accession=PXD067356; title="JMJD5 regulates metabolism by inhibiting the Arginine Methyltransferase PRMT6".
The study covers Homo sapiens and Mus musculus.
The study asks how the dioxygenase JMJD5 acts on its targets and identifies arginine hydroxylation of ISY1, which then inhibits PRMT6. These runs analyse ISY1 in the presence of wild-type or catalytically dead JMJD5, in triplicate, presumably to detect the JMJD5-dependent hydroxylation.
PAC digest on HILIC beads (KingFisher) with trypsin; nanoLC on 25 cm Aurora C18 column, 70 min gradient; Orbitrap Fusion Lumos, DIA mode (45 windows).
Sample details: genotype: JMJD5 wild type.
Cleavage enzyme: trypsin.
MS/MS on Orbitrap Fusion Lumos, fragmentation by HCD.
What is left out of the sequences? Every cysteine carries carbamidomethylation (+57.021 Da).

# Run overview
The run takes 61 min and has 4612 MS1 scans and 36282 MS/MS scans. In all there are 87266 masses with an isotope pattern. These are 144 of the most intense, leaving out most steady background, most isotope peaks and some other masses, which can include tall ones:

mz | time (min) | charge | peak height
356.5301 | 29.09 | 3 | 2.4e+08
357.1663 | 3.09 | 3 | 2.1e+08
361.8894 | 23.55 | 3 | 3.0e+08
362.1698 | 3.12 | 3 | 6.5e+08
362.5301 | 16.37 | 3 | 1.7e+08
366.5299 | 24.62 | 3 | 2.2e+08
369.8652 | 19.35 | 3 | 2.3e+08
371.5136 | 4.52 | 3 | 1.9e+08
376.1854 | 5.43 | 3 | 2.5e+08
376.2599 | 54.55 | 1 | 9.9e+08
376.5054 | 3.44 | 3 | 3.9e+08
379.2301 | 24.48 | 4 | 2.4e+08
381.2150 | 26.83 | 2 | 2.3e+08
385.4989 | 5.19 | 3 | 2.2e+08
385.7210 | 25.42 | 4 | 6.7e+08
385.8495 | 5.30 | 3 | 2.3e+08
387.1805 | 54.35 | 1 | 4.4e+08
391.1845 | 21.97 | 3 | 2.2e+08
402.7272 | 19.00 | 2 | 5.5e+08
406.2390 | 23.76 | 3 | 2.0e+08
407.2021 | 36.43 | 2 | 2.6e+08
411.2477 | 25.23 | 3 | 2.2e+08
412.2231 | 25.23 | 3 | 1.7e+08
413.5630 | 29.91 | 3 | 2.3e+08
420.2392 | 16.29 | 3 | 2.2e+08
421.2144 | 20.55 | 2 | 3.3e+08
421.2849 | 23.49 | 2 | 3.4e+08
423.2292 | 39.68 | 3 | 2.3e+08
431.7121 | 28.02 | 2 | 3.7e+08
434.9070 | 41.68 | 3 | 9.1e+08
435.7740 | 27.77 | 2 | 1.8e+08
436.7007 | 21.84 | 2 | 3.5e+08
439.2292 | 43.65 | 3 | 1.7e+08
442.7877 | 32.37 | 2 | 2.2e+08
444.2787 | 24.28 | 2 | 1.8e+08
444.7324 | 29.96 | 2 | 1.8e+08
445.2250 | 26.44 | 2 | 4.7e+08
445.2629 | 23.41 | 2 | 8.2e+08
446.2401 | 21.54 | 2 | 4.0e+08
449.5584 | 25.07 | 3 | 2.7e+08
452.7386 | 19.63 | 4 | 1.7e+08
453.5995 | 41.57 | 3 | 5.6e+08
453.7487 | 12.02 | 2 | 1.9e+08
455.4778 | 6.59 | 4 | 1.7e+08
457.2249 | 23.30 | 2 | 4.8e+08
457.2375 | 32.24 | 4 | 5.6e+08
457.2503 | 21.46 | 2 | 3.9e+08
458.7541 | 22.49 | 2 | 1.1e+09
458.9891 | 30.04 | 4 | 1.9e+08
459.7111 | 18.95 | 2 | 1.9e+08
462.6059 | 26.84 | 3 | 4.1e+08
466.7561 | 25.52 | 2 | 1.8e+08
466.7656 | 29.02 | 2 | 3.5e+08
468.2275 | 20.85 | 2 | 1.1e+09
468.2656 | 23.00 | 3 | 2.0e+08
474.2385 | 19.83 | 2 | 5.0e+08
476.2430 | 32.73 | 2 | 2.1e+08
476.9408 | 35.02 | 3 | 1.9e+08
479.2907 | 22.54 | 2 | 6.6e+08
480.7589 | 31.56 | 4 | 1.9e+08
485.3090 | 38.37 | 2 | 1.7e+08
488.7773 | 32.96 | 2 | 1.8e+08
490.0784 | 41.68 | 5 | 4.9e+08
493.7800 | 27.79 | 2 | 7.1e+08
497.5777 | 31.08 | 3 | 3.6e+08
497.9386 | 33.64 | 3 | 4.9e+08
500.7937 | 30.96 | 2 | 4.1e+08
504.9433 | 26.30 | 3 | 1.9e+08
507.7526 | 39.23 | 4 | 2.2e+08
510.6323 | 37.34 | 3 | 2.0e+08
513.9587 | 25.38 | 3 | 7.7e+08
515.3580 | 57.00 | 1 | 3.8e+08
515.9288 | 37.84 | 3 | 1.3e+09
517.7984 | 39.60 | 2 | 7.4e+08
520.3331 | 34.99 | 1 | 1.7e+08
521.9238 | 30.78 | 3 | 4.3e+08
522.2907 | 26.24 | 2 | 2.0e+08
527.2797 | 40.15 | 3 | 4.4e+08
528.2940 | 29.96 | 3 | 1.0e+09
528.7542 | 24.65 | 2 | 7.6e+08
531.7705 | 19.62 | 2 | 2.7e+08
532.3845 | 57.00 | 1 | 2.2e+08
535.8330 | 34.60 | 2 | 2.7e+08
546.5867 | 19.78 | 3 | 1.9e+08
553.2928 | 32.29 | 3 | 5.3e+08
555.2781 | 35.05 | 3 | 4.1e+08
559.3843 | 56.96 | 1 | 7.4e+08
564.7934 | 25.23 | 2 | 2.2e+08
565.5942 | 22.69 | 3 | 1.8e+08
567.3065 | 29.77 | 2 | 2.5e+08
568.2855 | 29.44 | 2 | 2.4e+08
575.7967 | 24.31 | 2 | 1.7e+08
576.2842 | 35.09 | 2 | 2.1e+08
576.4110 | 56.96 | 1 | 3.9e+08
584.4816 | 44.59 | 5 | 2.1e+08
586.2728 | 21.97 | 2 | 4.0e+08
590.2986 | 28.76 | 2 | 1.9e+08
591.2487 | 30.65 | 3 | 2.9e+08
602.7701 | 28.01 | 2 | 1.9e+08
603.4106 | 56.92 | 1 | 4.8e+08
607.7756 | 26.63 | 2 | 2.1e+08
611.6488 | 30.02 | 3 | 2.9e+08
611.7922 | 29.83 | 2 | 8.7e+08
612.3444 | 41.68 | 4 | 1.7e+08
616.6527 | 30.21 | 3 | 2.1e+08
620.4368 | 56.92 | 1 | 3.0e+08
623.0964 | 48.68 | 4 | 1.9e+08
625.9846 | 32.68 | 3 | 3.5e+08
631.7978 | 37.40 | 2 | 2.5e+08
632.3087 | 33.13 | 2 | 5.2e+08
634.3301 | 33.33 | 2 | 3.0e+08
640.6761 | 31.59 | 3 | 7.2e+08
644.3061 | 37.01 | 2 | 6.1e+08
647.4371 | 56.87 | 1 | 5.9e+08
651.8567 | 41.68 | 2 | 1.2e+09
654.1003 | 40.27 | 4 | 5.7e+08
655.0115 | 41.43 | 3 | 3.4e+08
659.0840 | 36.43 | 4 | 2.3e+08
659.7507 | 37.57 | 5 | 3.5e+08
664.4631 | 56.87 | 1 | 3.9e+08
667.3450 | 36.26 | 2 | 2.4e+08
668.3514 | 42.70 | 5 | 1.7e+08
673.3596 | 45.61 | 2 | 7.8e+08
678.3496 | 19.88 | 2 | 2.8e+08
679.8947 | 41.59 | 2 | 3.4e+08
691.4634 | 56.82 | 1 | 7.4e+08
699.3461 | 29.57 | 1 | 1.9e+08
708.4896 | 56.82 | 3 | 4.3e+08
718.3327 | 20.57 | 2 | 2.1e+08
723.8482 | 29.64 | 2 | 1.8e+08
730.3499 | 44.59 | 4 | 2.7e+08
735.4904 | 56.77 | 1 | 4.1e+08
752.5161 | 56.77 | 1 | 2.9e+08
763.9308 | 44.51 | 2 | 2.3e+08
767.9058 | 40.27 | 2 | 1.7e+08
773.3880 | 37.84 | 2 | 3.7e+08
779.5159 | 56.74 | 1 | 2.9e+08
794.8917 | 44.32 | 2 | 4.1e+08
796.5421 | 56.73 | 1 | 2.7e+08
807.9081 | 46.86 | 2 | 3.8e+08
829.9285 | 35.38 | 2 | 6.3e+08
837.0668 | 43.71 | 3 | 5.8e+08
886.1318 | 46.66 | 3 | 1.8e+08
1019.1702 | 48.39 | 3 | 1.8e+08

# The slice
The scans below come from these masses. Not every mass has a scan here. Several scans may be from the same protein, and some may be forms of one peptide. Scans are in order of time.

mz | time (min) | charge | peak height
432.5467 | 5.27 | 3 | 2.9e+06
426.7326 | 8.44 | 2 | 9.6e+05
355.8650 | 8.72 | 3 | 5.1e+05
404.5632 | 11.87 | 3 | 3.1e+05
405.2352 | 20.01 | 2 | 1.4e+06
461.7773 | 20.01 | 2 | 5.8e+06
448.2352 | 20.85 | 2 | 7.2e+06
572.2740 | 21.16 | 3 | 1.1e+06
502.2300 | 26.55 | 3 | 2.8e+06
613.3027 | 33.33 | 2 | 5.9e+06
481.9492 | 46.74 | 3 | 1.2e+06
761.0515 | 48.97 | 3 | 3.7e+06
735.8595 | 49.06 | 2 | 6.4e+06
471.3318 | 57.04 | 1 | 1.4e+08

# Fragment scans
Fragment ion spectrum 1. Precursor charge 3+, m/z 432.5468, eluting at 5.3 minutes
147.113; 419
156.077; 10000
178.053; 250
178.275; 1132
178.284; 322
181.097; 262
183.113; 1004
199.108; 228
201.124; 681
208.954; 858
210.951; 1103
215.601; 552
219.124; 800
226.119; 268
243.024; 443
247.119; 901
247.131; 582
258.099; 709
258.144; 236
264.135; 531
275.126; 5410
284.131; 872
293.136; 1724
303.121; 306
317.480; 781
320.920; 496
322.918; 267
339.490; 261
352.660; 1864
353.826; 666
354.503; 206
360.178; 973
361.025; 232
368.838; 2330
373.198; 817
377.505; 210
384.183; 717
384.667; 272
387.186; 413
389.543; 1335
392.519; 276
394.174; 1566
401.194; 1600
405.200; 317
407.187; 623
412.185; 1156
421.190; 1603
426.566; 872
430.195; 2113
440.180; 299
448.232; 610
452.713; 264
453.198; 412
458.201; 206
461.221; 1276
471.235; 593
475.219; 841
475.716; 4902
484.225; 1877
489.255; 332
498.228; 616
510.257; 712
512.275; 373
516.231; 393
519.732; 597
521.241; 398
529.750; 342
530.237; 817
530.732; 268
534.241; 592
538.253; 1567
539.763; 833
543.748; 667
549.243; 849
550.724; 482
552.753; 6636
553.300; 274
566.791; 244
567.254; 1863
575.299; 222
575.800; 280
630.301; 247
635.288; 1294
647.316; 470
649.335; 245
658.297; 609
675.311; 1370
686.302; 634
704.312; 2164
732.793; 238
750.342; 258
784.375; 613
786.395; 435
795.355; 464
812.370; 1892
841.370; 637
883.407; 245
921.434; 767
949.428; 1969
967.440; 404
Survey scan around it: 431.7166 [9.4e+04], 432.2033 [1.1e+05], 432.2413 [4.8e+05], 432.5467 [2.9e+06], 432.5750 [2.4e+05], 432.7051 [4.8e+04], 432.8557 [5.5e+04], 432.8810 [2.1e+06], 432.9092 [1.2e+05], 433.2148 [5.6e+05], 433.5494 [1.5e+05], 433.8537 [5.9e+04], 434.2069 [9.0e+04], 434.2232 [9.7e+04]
Proposed peptides: unidentified

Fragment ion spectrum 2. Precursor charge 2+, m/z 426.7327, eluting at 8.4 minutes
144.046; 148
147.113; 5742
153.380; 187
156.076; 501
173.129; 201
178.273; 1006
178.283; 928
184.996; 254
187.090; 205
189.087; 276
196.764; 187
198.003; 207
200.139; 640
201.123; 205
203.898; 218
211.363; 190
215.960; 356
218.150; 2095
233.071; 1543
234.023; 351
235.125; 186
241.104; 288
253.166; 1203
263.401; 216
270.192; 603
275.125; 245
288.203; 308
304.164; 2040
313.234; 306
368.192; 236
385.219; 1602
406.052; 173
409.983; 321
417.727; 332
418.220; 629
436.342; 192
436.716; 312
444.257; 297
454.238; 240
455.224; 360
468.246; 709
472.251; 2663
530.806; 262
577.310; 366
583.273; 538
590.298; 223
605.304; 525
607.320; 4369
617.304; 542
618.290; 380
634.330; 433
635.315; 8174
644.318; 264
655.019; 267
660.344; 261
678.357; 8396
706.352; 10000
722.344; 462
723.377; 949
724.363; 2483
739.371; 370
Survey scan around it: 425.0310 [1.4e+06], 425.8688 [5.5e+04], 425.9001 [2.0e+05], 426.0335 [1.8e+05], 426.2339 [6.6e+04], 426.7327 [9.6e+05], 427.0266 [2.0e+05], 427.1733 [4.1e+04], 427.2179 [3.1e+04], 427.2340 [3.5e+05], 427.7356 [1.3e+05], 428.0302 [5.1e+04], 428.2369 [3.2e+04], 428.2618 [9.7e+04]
Proposed peptides:
1) IRDSYAK, very high
Peak identities: 147.11 is y1, 200.14 is y2-H2O, 201.12 is y2-NH3, 218.15 is y2, 253.17 is b2-NH3, 270.19 is b2, 368.19 is b3-NH3, 385.22 is b3, 417.73 is prec-H2O²⁺, 418.22 is prec-NH3²⁺, 444.26 is a4, 454.24 is b4-H2O, 455.22 is b4-NH3, 468.25 is y4, 472.25 is b4, 583.27 is y5, 607.32 is a5, 617.30 is b5-H2O, 618.29 is b5-NH3, 635.32 is b5, 678.36 is a6, 706.35 is b6, 722.34 is y6-NH3, 739.37 is y6

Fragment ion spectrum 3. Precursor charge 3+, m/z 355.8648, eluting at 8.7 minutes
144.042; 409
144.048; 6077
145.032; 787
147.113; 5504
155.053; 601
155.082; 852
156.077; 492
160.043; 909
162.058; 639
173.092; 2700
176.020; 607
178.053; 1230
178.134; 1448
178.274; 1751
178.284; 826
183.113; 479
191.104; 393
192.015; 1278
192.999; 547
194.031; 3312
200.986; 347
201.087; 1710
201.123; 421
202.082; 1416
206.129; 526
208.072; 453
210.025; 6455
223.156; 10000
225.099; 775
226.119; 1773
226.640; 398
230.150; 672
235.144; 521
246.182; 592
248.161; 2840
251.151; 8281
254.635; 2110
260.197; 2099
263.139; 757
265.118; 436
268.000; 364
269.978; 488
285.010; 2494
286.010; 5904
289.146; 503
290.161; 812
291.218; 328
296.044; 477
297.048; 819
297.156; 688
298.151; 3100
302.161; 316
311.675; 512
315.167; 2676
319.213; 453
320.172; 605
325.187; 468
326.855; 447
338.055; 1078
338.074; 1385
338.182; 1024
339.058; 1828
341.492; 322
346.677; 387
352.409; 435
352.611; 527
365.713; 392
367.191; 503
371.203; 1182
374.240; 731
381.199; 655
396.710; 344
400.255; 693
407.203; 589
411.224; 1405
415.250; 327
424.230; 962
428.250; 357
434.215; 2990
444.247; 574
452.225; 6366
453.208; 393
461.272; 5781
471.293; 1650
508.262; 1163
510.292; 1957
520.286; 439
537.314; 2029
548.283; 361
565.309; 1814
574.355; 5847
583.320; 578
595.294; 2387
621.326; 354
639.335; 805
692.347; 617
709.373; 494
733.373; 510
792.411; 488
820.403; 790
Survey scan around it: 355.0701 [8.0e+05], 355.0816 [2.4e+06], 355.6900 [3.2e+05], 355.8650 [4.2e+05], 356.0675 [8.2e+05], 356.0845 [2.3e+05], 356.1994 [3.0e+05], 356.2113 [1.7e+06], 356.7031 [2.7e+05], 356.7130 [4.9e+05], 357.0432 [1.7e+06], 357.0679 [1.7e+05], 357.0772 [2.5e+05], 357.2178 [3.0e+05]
Proposed peptides:
1) SHRVDPQVK, high
Peak identities: 147.11 is y1, 191.10 is b3²⁺, 225.10 is b2, 246.18 is y2, 289.15 is b5-H2O²⁺, 298.15 is b5²⁺, 326.86 is y8³⁺, 346.68 is b6²⁺, 374.24 is y3, 381.20 is b3, 471.29 is y4, 595.29 is b5, 692.35 is b6, 792.41 is a7, 820.40 is b7

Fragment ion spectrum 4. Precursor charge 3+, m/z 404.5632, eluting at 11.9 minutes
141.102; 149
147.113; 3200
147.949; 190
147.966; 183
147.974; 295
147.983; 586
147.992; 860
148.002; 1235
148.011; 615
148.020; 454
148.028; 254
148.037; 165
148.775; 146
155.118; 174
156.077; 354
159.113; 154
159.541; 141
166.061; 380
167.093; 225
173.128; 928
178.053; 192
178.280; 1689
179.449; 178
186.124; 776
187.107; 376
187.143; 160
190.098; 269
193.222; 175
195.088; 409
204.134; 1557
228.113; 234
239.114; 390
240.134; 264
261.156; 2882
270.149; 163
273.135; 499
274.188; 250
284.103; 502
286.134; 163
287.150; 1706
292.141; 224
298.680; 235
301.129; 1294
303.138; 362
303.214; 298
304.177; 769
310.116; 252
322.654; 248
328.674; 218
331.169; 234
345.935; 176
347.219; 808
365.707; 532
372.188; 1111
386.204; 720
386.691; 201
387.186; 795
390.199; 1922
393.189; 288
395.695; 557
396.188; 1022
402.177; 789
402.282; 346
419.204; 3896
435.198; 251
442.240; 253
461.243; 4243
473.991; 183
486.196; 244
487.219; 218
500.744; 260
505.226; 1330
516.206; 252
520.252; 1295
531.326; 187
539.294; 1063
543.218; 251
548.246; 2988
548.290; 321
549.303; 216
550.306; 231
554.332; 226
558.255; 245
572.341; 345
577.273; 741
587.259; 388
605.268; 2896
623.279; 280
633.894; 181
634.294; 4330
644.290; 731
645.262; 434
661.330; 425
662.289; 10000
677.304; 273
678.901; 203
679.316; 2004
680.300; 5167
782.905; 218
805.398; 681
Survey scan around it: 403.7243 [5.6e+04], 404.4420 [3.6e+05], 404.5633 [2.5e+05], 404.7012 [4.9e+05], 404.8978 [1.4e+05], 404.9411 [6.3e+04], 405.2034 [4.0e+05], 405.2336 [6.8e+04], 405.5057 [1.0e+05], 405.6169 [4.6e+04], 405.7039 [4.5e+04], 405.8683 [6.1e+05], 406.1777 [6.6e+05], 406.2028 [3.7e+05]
Proposed peptides: unknown

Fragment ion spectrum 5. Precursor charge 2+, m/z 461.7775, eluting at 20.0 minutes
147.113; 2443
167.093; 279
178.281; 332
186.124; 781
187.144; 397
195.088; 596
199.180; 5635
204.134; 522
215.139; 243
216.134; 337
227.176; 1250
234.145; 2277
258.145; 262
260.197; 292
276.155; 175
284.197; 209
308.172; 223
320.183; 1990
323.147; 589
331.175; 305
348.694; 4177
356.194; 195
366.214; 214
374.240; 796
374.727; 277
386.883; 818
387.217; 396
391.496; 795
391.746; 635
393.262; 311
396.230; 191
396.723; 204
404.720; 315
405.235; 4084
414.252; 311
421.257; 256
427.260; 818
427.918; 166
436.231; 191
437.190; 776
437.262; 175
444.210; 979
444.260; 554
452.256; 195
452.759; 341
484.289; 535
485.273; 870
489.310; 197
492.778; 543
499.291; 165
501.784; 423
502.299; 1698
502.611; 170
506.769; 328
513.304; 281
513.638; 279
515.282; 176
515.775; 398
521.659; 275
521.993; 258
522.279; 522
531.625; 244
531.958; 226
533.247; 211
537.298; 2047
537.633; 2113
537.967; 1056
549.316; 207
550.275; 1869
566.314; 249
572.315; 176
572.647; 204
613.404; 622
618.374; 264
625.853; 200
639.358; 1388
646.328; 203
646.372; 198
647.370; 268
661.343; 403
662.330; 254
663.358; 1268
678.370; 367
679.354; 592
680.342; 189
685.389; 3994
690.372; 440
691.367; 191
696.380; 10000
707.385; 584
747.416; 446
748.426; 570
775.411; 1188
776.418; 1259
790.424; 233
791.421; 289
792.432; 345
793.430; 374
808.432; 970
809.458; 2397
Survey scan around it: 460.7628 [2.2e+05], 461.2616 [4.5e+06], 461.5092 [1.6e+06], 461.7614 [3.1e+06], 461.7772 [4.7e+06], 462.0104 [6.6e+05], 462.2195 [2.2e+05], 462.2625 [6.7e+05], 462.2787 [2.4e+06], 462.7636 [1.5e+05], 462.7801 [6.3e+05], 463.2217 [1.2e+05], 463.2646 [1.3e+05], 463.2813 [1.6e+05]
Proposed peptides:
1) LLGHQNLK, very high
Peak identities: 147.11 is y1, 167.09 is GH-CO internal, 195.09 is GH internal, 199.18 is a2, 227.18 is b2, 260.20 is y2, 284.20 is b3, 308.17 is LGH internal, 320.18 is y5²⁺, 323.15 is GHQ internal, 348.69 is y6²⁺, 356.19 is QNL internal, 374.24 is y3, 393.26 is a4, 396.72 is y7-NH3²⁺, 405.24 is y7²⁺, 421.26 is b4, 436.23 is LGHQ internal, 437.19 is GHQN internal, 484.29 is y4-H2O, 485.27 is y4-NH3, 502.30 is y4, 549.32 is b5, 639.36 is y5, 646.33 is b6-NH3, 663.36 is b6, 679.35 is y6-NH3, 696.38 is y6, 792.43 is y7-NH3, 809.46 is y7

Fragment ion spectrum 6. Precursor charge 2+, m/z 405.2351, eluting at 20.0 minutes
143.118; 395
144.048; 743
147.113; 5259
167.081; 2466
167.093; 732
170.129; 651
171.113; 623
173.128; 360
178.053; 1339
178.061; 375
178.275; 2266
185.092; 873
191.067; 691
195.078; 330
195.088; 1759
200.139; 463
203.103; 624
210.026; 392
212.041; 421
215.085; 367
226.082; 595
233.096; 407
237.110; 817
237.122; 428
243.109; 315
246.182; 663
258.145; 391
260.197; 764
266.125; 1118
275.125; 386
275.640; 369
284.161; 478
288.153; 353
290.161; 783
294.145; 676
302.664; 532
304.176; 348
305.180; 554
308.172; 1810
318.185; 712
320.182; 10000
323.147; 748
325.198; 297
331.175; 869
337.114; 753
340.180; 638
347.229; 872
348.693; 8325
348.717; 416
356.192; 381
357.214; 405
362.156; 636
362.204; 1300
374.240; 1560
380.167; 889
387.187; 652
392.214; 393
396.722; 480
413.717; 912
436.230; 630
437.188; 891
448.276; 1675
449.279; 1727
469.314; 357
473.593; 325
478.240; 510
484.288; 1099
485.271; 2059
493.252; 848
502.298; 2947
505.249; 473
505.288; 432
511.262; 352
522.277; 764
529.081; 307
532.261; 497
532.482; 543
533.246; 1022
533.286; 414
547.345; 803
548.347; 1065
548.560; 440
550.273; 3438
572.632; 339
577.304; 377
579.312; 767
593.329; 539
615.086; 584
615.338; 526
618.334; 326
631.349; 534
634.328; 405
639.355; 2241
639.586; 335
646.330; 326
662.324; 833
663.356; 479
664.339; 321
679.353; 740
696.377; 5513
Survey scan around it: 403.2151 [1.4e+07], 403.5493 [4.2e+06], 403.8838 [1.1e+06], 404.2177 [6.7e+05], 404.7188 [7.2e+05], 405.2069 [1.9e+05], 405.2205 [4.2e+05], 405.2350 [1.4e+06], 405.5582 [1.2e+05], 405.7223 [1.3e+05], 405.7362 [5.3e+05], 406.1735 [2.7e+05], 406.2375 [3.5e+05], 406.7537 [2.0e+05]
Compared with scan 5, the neutral mass is about 113.08 Da lighter. The two peak together, so the shorter may have broken off the longer in the ion source. Shared peaks include scan 5's y1, y2, y3, y4, y5, y5²⁺, y6 and y6²⁺. Shifted by that mass: that scan's b3 to 171.11 (b2 here), b4 to 308.17 (b3 here), b5 to 436.23 (b4 here), b6 to 550.27 (b5 here).
Proposed peptides:
1) LGHQNLK, very high
Peak identities: 143.12 is a2, 147.11 is y1, 167.09 is GH-CO internal, 171.11 is b2, 195.09 is GH internal, 243.11 is QN internal, 260.20 is y2, 266.13 is HQ internal, 275.64 is b5²⁺, 290.16 is b3-H2O, 308.17 is b3, 320.18 is y5²⁺, 323.15 is GHQ internal, 340.18 is y6-NH3²⁺, 348.69 is y6²⁺, 356.19 is QNL internal, 357.21 is y3-NH3, 374.24 is y3, 380.17 is HQN internal, 396.72 is prec-NH3²⁺, 436.23 is b4, 437.19 is GHQN internal, 484.29 is y4-H2O, 485.27 is y4-NH3, 493.25 is HQNL internal, 502.30 is y4, 522.28 is a5, 532.26 is b5-H2O, 533.25 is b5-NH3, 550.27 is b5, 639.36 is y5, 646.33 is b6-NH3, 663.36 is b6, 679.35 is y6-NH3, 696.38 is y6

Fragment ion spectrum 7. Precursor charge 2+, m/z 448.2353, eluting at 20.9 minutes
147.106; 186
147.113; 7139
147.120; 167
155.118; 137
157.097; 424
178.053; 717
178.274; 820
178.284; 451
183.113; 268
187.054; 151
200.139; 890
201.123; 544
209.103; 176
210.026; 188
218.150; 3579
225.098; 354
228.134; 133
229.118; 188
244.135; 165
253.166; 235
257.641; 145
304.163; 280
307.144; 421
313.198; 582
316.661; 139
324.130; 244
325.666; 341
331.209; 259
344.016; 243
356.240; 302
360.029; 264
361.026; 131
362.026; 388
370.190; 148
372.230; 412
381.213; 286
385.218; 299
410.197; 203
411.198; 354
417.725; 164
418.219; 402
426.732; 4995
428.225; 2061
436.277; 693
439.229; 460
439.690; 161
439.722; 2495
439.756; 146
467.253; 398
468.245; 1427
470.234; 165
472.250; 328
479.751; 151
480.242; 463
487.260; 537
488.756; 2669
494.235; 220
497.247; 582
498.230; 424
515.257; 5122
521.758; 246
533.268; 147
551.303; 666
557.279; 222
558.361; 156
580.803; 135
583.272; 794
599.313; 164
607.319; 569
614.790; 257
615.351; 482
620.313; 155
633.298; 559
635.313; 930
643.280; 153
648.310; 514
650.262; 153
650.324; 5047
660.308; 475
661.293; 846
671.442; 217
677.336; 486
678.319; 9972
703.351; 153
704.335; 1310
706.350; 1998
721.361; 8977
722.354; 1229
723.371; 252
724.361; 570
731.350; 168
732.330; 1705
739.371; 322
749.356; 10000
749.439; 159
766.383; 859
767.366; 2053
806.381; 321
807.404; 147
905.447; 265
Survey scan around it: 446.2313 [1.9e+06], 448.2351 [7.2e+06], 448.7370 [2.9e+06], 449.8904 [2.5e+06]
Compared with scan 2, this peptide measures about 43.01 Da heavier. Recurring here: that scan's y1, y2, y4, y5 and y6. Shifted by that mass: scan 2's b2 to 313.20, b3 to 428.23, b4 to 515.26, b5 to 678.32, b6 to 749.36.
Proposed peptides:
1) [Carbamyl]-IRDSYAK, high
Peak identities: 147.11 is y1, 157.10 is b1, 200.14 is y2-H2O, 201.12 is y2-NH3, 218.15 is y2, 313.20 is b2, 370.19 is y6²⁺, 381.21 is y3, 411.20 is b3-NH3, 428.23 is b3, 439.23 is prec-H2O²⁺, 439.72 is prec-NH3²⁺, 468.25 is y4, 487.26 is a4, 497.25 is b4-H2O, 498.23 is b4-NH3, 515.26 is b4, 583.27 is y5, 650.32 is a5, 660.31 is b5-H2O, 661.29 is b5-NH3, 678.32 is b5, 721.36 is y6-H2O, 731.35 is b6-H2O, 732.33 is b6-NH3, 739.37 is y6, 749.36 is b6

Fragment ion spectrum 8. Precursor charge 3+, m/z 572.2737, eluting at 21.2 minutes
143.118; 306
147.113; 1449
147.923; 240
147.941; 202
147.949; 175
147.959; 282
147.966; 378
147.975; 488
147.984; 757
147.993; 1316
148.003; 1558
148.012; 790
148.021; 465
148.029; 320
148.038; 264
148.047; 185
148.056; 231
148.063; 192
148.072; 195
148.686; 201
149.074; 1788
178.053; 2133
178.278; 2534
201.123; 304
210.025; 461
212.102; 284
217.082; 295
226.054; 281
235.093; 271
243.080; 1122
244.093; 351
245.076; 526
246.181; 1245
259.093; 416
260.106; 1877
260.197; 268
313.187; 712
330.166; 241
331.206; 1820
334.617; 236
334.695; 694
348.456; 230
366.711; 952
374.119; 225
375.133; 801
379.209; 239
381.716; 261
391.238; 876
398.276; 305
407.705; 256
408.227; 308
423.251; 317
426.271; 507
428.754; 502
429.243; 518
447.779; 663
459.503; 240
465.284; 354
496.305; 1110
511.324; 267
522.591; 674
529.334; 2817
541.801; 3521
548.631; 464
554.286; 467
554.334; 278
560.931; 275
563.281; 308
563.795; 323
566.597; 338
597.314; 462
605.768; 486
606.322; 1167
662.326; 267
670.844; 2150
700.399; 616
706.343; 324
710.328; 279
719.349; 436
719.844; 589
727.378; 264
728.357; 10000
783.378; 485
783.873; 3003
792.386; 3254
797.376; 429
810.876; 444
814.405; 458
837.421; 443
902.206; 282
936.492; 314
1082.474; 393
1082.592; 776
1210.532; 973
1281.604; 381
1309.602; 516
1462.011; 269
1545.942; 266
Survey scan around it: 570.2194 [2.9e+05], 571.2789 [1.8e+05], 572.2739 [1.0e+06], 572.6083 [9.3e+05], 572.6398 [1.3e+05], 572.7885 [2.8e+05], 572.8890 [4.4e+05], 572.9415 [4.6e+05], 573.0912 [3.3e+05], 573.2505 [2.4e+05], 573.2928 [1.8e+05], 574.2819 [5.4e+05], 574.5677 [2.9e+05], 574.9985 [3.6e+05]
Proposed peptides:
1) MQDEEPERPTGAQVK, very high
Peak identities: 147.11 is y1, 217.08 is DE-CO internal, 243.08 is b2-NH3, 244.09 is QD internal, 245.08 is DE internal, 246.18 is y2, 259.09 is EE internal, 260.11 is b2, 374.12 is DEE internal, 375.13 is b3, 428.75 is y8²⁺, 541.80 is y10²⁺, 566.60 is prec-NH3³⁺, 597.31 is y11-H2O²⁺, 606.32 is y11²⁺, 662.33 is y12-NH3²⁺, 670.84 is y12²⁺, 700.40 is y7, 719.35 is y13-H2O²⁺, 719.84 is y13-NH3²⁺, 728.36 is y13²⁺, 783.38 is y14-H2O²⁺, 783.87 is y14-NH3²⁺, 792.39 is y14²⁺, 1082.59 is y10

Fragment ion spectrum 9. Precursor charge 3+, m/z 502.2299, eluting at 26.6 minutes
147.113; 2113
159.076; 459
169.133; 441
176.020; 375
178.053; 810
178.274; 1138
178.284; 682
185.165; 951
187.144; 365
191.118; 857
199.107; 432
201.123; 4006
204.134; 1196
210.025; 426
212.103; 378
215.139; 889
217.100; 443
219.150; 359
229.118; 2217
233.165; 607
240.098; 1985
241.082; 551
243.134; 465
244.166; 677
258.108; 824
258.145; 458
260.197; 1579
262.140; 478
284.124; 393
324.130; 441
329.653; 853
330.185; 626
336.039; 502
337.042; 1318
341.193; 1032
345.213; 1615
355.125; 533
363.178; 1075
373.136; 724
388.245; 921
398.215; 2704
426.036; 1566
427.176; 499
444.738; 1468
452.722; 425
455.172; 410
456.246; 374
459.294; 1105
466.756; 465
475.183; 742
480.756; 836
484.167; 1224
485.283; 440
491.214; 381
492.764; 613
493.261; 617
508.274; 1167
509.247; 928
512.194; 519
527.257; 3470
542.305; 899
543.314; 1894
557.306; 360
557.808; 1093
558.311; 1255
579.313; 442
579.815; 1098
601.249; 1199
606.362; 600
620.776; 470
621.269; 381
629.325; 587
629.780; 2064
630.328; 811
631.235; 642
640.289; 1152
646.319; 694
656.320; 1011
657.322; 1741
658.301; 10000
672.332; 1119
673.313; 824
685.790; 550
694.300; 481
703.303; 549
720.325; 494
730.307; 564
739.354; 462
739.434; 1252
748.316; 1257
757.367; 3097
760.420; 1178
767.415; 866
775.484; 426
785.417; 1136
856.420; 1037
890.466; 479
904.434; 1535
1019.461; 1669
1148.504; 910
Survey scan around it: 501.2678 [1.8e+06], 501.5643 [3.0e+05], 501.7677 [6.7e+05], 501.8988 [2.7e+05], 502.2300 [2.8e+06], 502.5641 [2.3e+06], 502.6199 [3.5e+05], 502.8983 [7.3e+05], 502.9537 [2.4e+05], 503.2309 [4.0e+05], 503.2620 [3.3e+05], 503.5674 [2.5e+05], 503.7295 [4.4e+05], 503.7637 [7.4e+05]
Proposed peptides:
1) VEQEDFVMEGHGK, very high
Peak identities: 147.11 is y1, 201.12 is a2, 204.13 is y2, 229.12 is b2, 240.10 is EQ-H2O internal, 258.11 is EQ internal, 324.13 is EGH internal, 329.65 is y6²⁺, 341.19 is y3, 355.13 is QED-H2O internal, 373.14 is QED internal, 398.22 is y4, 452.72 is y8²⁺, 455.17 is MEGH internal, 491.21 is EDFV internal, 509.25 is y5-H2O, 527.26 is y5, 601.25 is b5, 629.78 is y11-H2O²⁺, 640.29 is y6-H2O, 658.30 is y6, 694.30 is y12-H2O²⁺, 703.30 is y12²⁺, 720.33 is a6, 730.31 is b6-H2O, 739.35 is y7-H2O, 748.32 is b6, 757.37 is y7, 904.43 is y8, 1019.46 is y9, 1148.50 is y10

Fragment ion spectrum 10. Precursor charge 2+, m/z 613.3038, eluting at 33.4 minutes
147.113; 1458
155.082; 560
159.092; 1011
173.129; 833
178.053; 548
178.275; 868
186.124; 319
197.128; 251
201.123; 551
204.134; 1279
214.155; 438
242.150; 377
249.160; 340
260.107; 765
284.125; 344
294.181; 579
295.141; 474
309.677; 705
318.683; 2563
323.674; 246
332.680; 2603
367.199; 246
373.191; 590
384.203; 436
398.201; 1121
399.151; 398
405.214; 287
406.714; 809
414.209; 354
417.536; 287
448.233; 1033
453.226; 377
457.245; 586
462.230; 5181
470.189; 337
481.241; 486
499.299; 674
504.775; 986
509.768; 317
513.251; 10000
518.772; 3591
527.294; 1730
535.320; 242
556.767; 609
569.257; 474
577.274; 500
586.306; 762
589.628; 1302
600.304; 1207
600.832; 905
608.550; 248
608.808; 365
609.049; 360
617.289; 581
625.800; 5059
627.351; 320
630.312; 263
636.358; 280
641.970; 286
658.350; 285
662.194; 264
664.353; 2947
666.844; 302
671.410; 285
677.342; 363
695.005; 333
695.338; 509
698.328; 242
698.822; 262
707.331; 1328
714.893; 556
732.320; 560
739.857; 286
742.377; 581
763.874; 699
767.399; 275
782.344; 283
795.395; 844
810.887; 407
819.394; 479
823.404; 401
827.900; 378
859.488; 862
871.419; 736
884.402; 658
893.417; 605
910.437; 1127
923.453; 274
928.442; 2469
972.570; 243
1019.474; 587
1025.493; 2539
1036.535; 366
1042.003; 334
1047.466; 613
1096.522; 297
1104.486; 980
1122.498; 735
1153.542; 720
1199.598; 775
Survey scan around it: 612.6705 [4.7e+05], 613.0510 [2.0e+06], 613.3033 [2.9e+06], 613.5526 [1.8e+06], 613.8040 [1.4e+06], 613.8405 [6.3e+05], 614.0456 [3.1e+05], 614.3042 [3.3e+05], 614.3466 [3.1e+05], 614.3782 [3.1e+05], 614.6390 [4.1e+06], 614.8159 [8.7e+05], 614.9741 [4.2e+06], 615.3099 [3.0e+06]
Proposed peptides:
1) LSPGEDAVYFK, high
Peak identities: 147.11 is y1, 173.13 is a2, 201.12 is b2, 284.13 is PGE internal, 294.18 is y2, 399.15 is PGED internal, 457.25 is y3, 470.19 is PGEDA internal, 481.24 is AVYF internal, 513.25 is y9²⁺, 556.77 is y10²⁺, 569.26 is PGEDAV internal, 627.35 is y5, 742.38 is y6, 871.42 is y7, 910.44 is y8-H2O, 928.44 is y8, 1025.49 is y9

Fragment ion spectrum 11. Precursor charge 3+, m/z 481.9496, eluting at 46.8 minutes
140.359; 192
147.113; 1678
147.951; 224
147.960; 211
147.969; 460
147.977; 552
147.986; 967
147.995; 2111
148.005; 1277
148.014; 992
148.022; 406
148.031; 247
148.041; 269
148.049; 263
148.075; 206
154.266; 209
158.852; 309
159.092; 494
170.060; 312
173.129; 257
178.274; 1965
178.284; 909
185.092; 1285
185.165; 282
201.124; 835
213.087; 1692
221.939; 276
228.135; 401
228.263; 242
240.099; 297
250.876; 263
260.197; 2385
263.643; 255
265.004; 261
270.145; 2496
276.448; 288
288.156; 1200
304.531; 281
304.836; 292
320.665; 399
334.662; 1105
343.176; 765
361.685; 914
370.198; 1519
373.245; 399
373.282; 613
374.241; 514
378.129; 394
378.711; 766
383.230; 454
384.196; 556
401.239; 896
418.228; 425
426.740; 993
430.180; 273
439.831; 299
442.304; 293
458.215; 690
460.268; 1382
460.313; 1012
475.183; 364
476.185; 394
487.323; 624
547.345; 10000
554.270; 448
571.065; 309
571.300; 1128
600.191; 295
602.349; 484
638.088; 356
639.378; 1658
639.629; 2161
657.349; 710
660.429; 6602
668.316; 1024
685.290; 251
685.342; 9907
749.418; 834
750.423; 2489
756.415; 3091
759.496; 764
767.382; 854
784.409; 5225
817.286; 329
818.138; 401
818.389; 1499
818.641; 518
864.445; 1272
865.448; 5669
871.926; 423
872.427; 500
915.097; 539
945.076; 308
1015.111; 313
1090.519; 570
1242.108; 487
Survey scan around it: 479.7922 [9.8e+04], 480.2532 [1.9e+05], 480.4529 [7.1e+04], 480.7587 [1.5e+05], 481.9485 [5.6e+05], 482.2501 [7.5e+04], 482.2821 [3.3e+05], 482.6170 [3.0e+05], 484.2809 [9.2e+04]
Proposed peptides:
1) WRDLNVISSLLK, very high
Peak identities: 147.11 is y1, 159.09 is imm(W), 173.13 is IS-CO internal, 201.12 is IS internal, 228.14 is LN internal, 260.20 is y2, 270.15 is ISS-H2O internal, 288.16 is ISS internal, 334.66 is b5-NH3²⁺, 343.18 is b5²⁺, 373.28 is y3, 384.20 is b6-NH3²⁺, 401.24 is ISSL internal, 442.30 is y4-H2O, 458.22 is b3, 460.31 is y4, 547.35 is y5, 554.27 is b4-NH3, 571.30 is b4, 657.35 is a5, 660.43 is y6, 668.32 is b5-NH3, 685.34 is b5, 756.42 is a6, 759.50 is y7, 767.38 is b6-NH3, 784.41 is b6

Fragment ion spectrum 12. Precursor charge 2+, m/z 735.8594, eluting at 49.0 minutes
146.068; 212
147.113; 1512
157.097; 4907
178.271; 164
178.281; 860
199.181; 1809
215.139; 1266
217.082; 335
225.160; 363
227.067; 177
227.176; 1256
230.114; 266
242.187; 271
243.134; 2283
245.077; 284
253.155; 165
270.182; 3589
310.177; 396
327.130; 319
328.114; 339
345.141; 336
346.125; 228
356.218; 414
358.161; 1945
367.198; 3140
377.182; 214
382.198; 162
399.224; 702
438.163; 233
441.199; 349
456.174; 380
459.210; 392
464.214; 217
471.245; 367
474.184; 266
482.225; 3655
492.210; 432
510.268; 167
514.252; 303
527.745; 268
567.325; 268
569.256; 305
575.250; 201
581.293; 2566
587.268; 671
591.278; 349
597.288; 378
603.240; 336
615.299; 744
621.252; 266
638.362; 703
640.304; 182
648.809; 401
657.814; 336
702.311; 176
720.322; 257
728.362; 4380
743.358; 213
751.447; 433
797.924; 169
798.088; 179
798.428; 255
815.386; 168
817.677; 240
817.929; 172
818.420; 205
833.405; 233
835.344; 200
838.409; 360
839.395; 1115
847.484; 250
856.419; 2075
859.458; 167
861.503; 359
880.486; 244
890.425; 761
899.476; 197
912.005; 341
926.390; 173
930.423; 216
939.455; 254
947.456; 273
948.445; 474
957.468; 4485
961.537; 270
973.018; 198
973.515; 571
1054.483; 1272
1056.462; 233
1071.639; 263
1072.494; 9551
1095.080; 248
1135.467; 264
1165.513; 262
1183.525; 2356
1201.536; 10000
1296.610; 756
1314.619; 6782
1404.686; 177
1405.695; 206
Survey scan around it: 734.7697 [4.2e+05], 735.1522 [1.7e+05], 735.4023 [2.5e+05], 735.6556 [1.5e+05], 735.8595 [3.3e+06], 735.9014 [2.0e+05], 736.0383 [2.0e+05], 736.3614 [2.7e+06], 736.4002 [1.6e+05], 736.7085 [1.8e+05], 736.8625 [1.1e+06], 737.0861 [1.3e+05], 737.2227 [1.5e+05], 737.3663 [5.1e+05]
Proposed peptides: none found

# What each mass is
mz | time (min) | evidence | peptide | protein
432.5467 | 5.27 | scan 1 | unknown | -
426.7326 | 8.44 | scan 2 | IRDSYAK | HMMR
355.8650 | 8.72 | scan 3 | SHRVDPQVK | AFAP1L1
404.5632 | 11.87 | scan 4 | unknown | -
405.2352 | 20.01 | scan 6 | LGHQNLK | HMMR
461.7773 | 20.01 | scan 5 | LLGHQNLK | HMMR
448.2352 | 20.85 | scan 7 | [Carbamyl]-IRDSYAK | HMMR
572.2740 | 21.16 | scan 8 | MQDEEPERPTGAQVK | AFAP1L1
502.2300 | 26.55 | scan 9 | VEQEDFVMEGHGK | Tnrc6b
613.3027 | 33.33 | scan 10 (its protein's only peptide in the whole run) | LSPGEDAVYFK | FAT3 (rests on one peptide)
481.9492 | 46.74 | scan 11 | WRDLNVISSLLK | ARHGAP21
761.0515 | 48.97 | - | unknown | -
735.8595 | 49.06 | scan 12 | unknown | -
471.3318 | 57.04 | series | probably a PEG-type polymer or detergent, in a series 44.026 Da apart in neutral mass | -

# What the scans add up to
- Scans 2, 5, 6 and 7: 3 peptides of Hyaluronan mediated motility receptor (HMMR, O75330). These scans cover residues 621-635 of its 724 residues.
- Scans 3 and 8: 2 peptides of Actin filament-associated protein 1-like 1 (AFAP1L1, Q8TED9). These scans cover residues 565-579 and 589-597 of its 768 residues.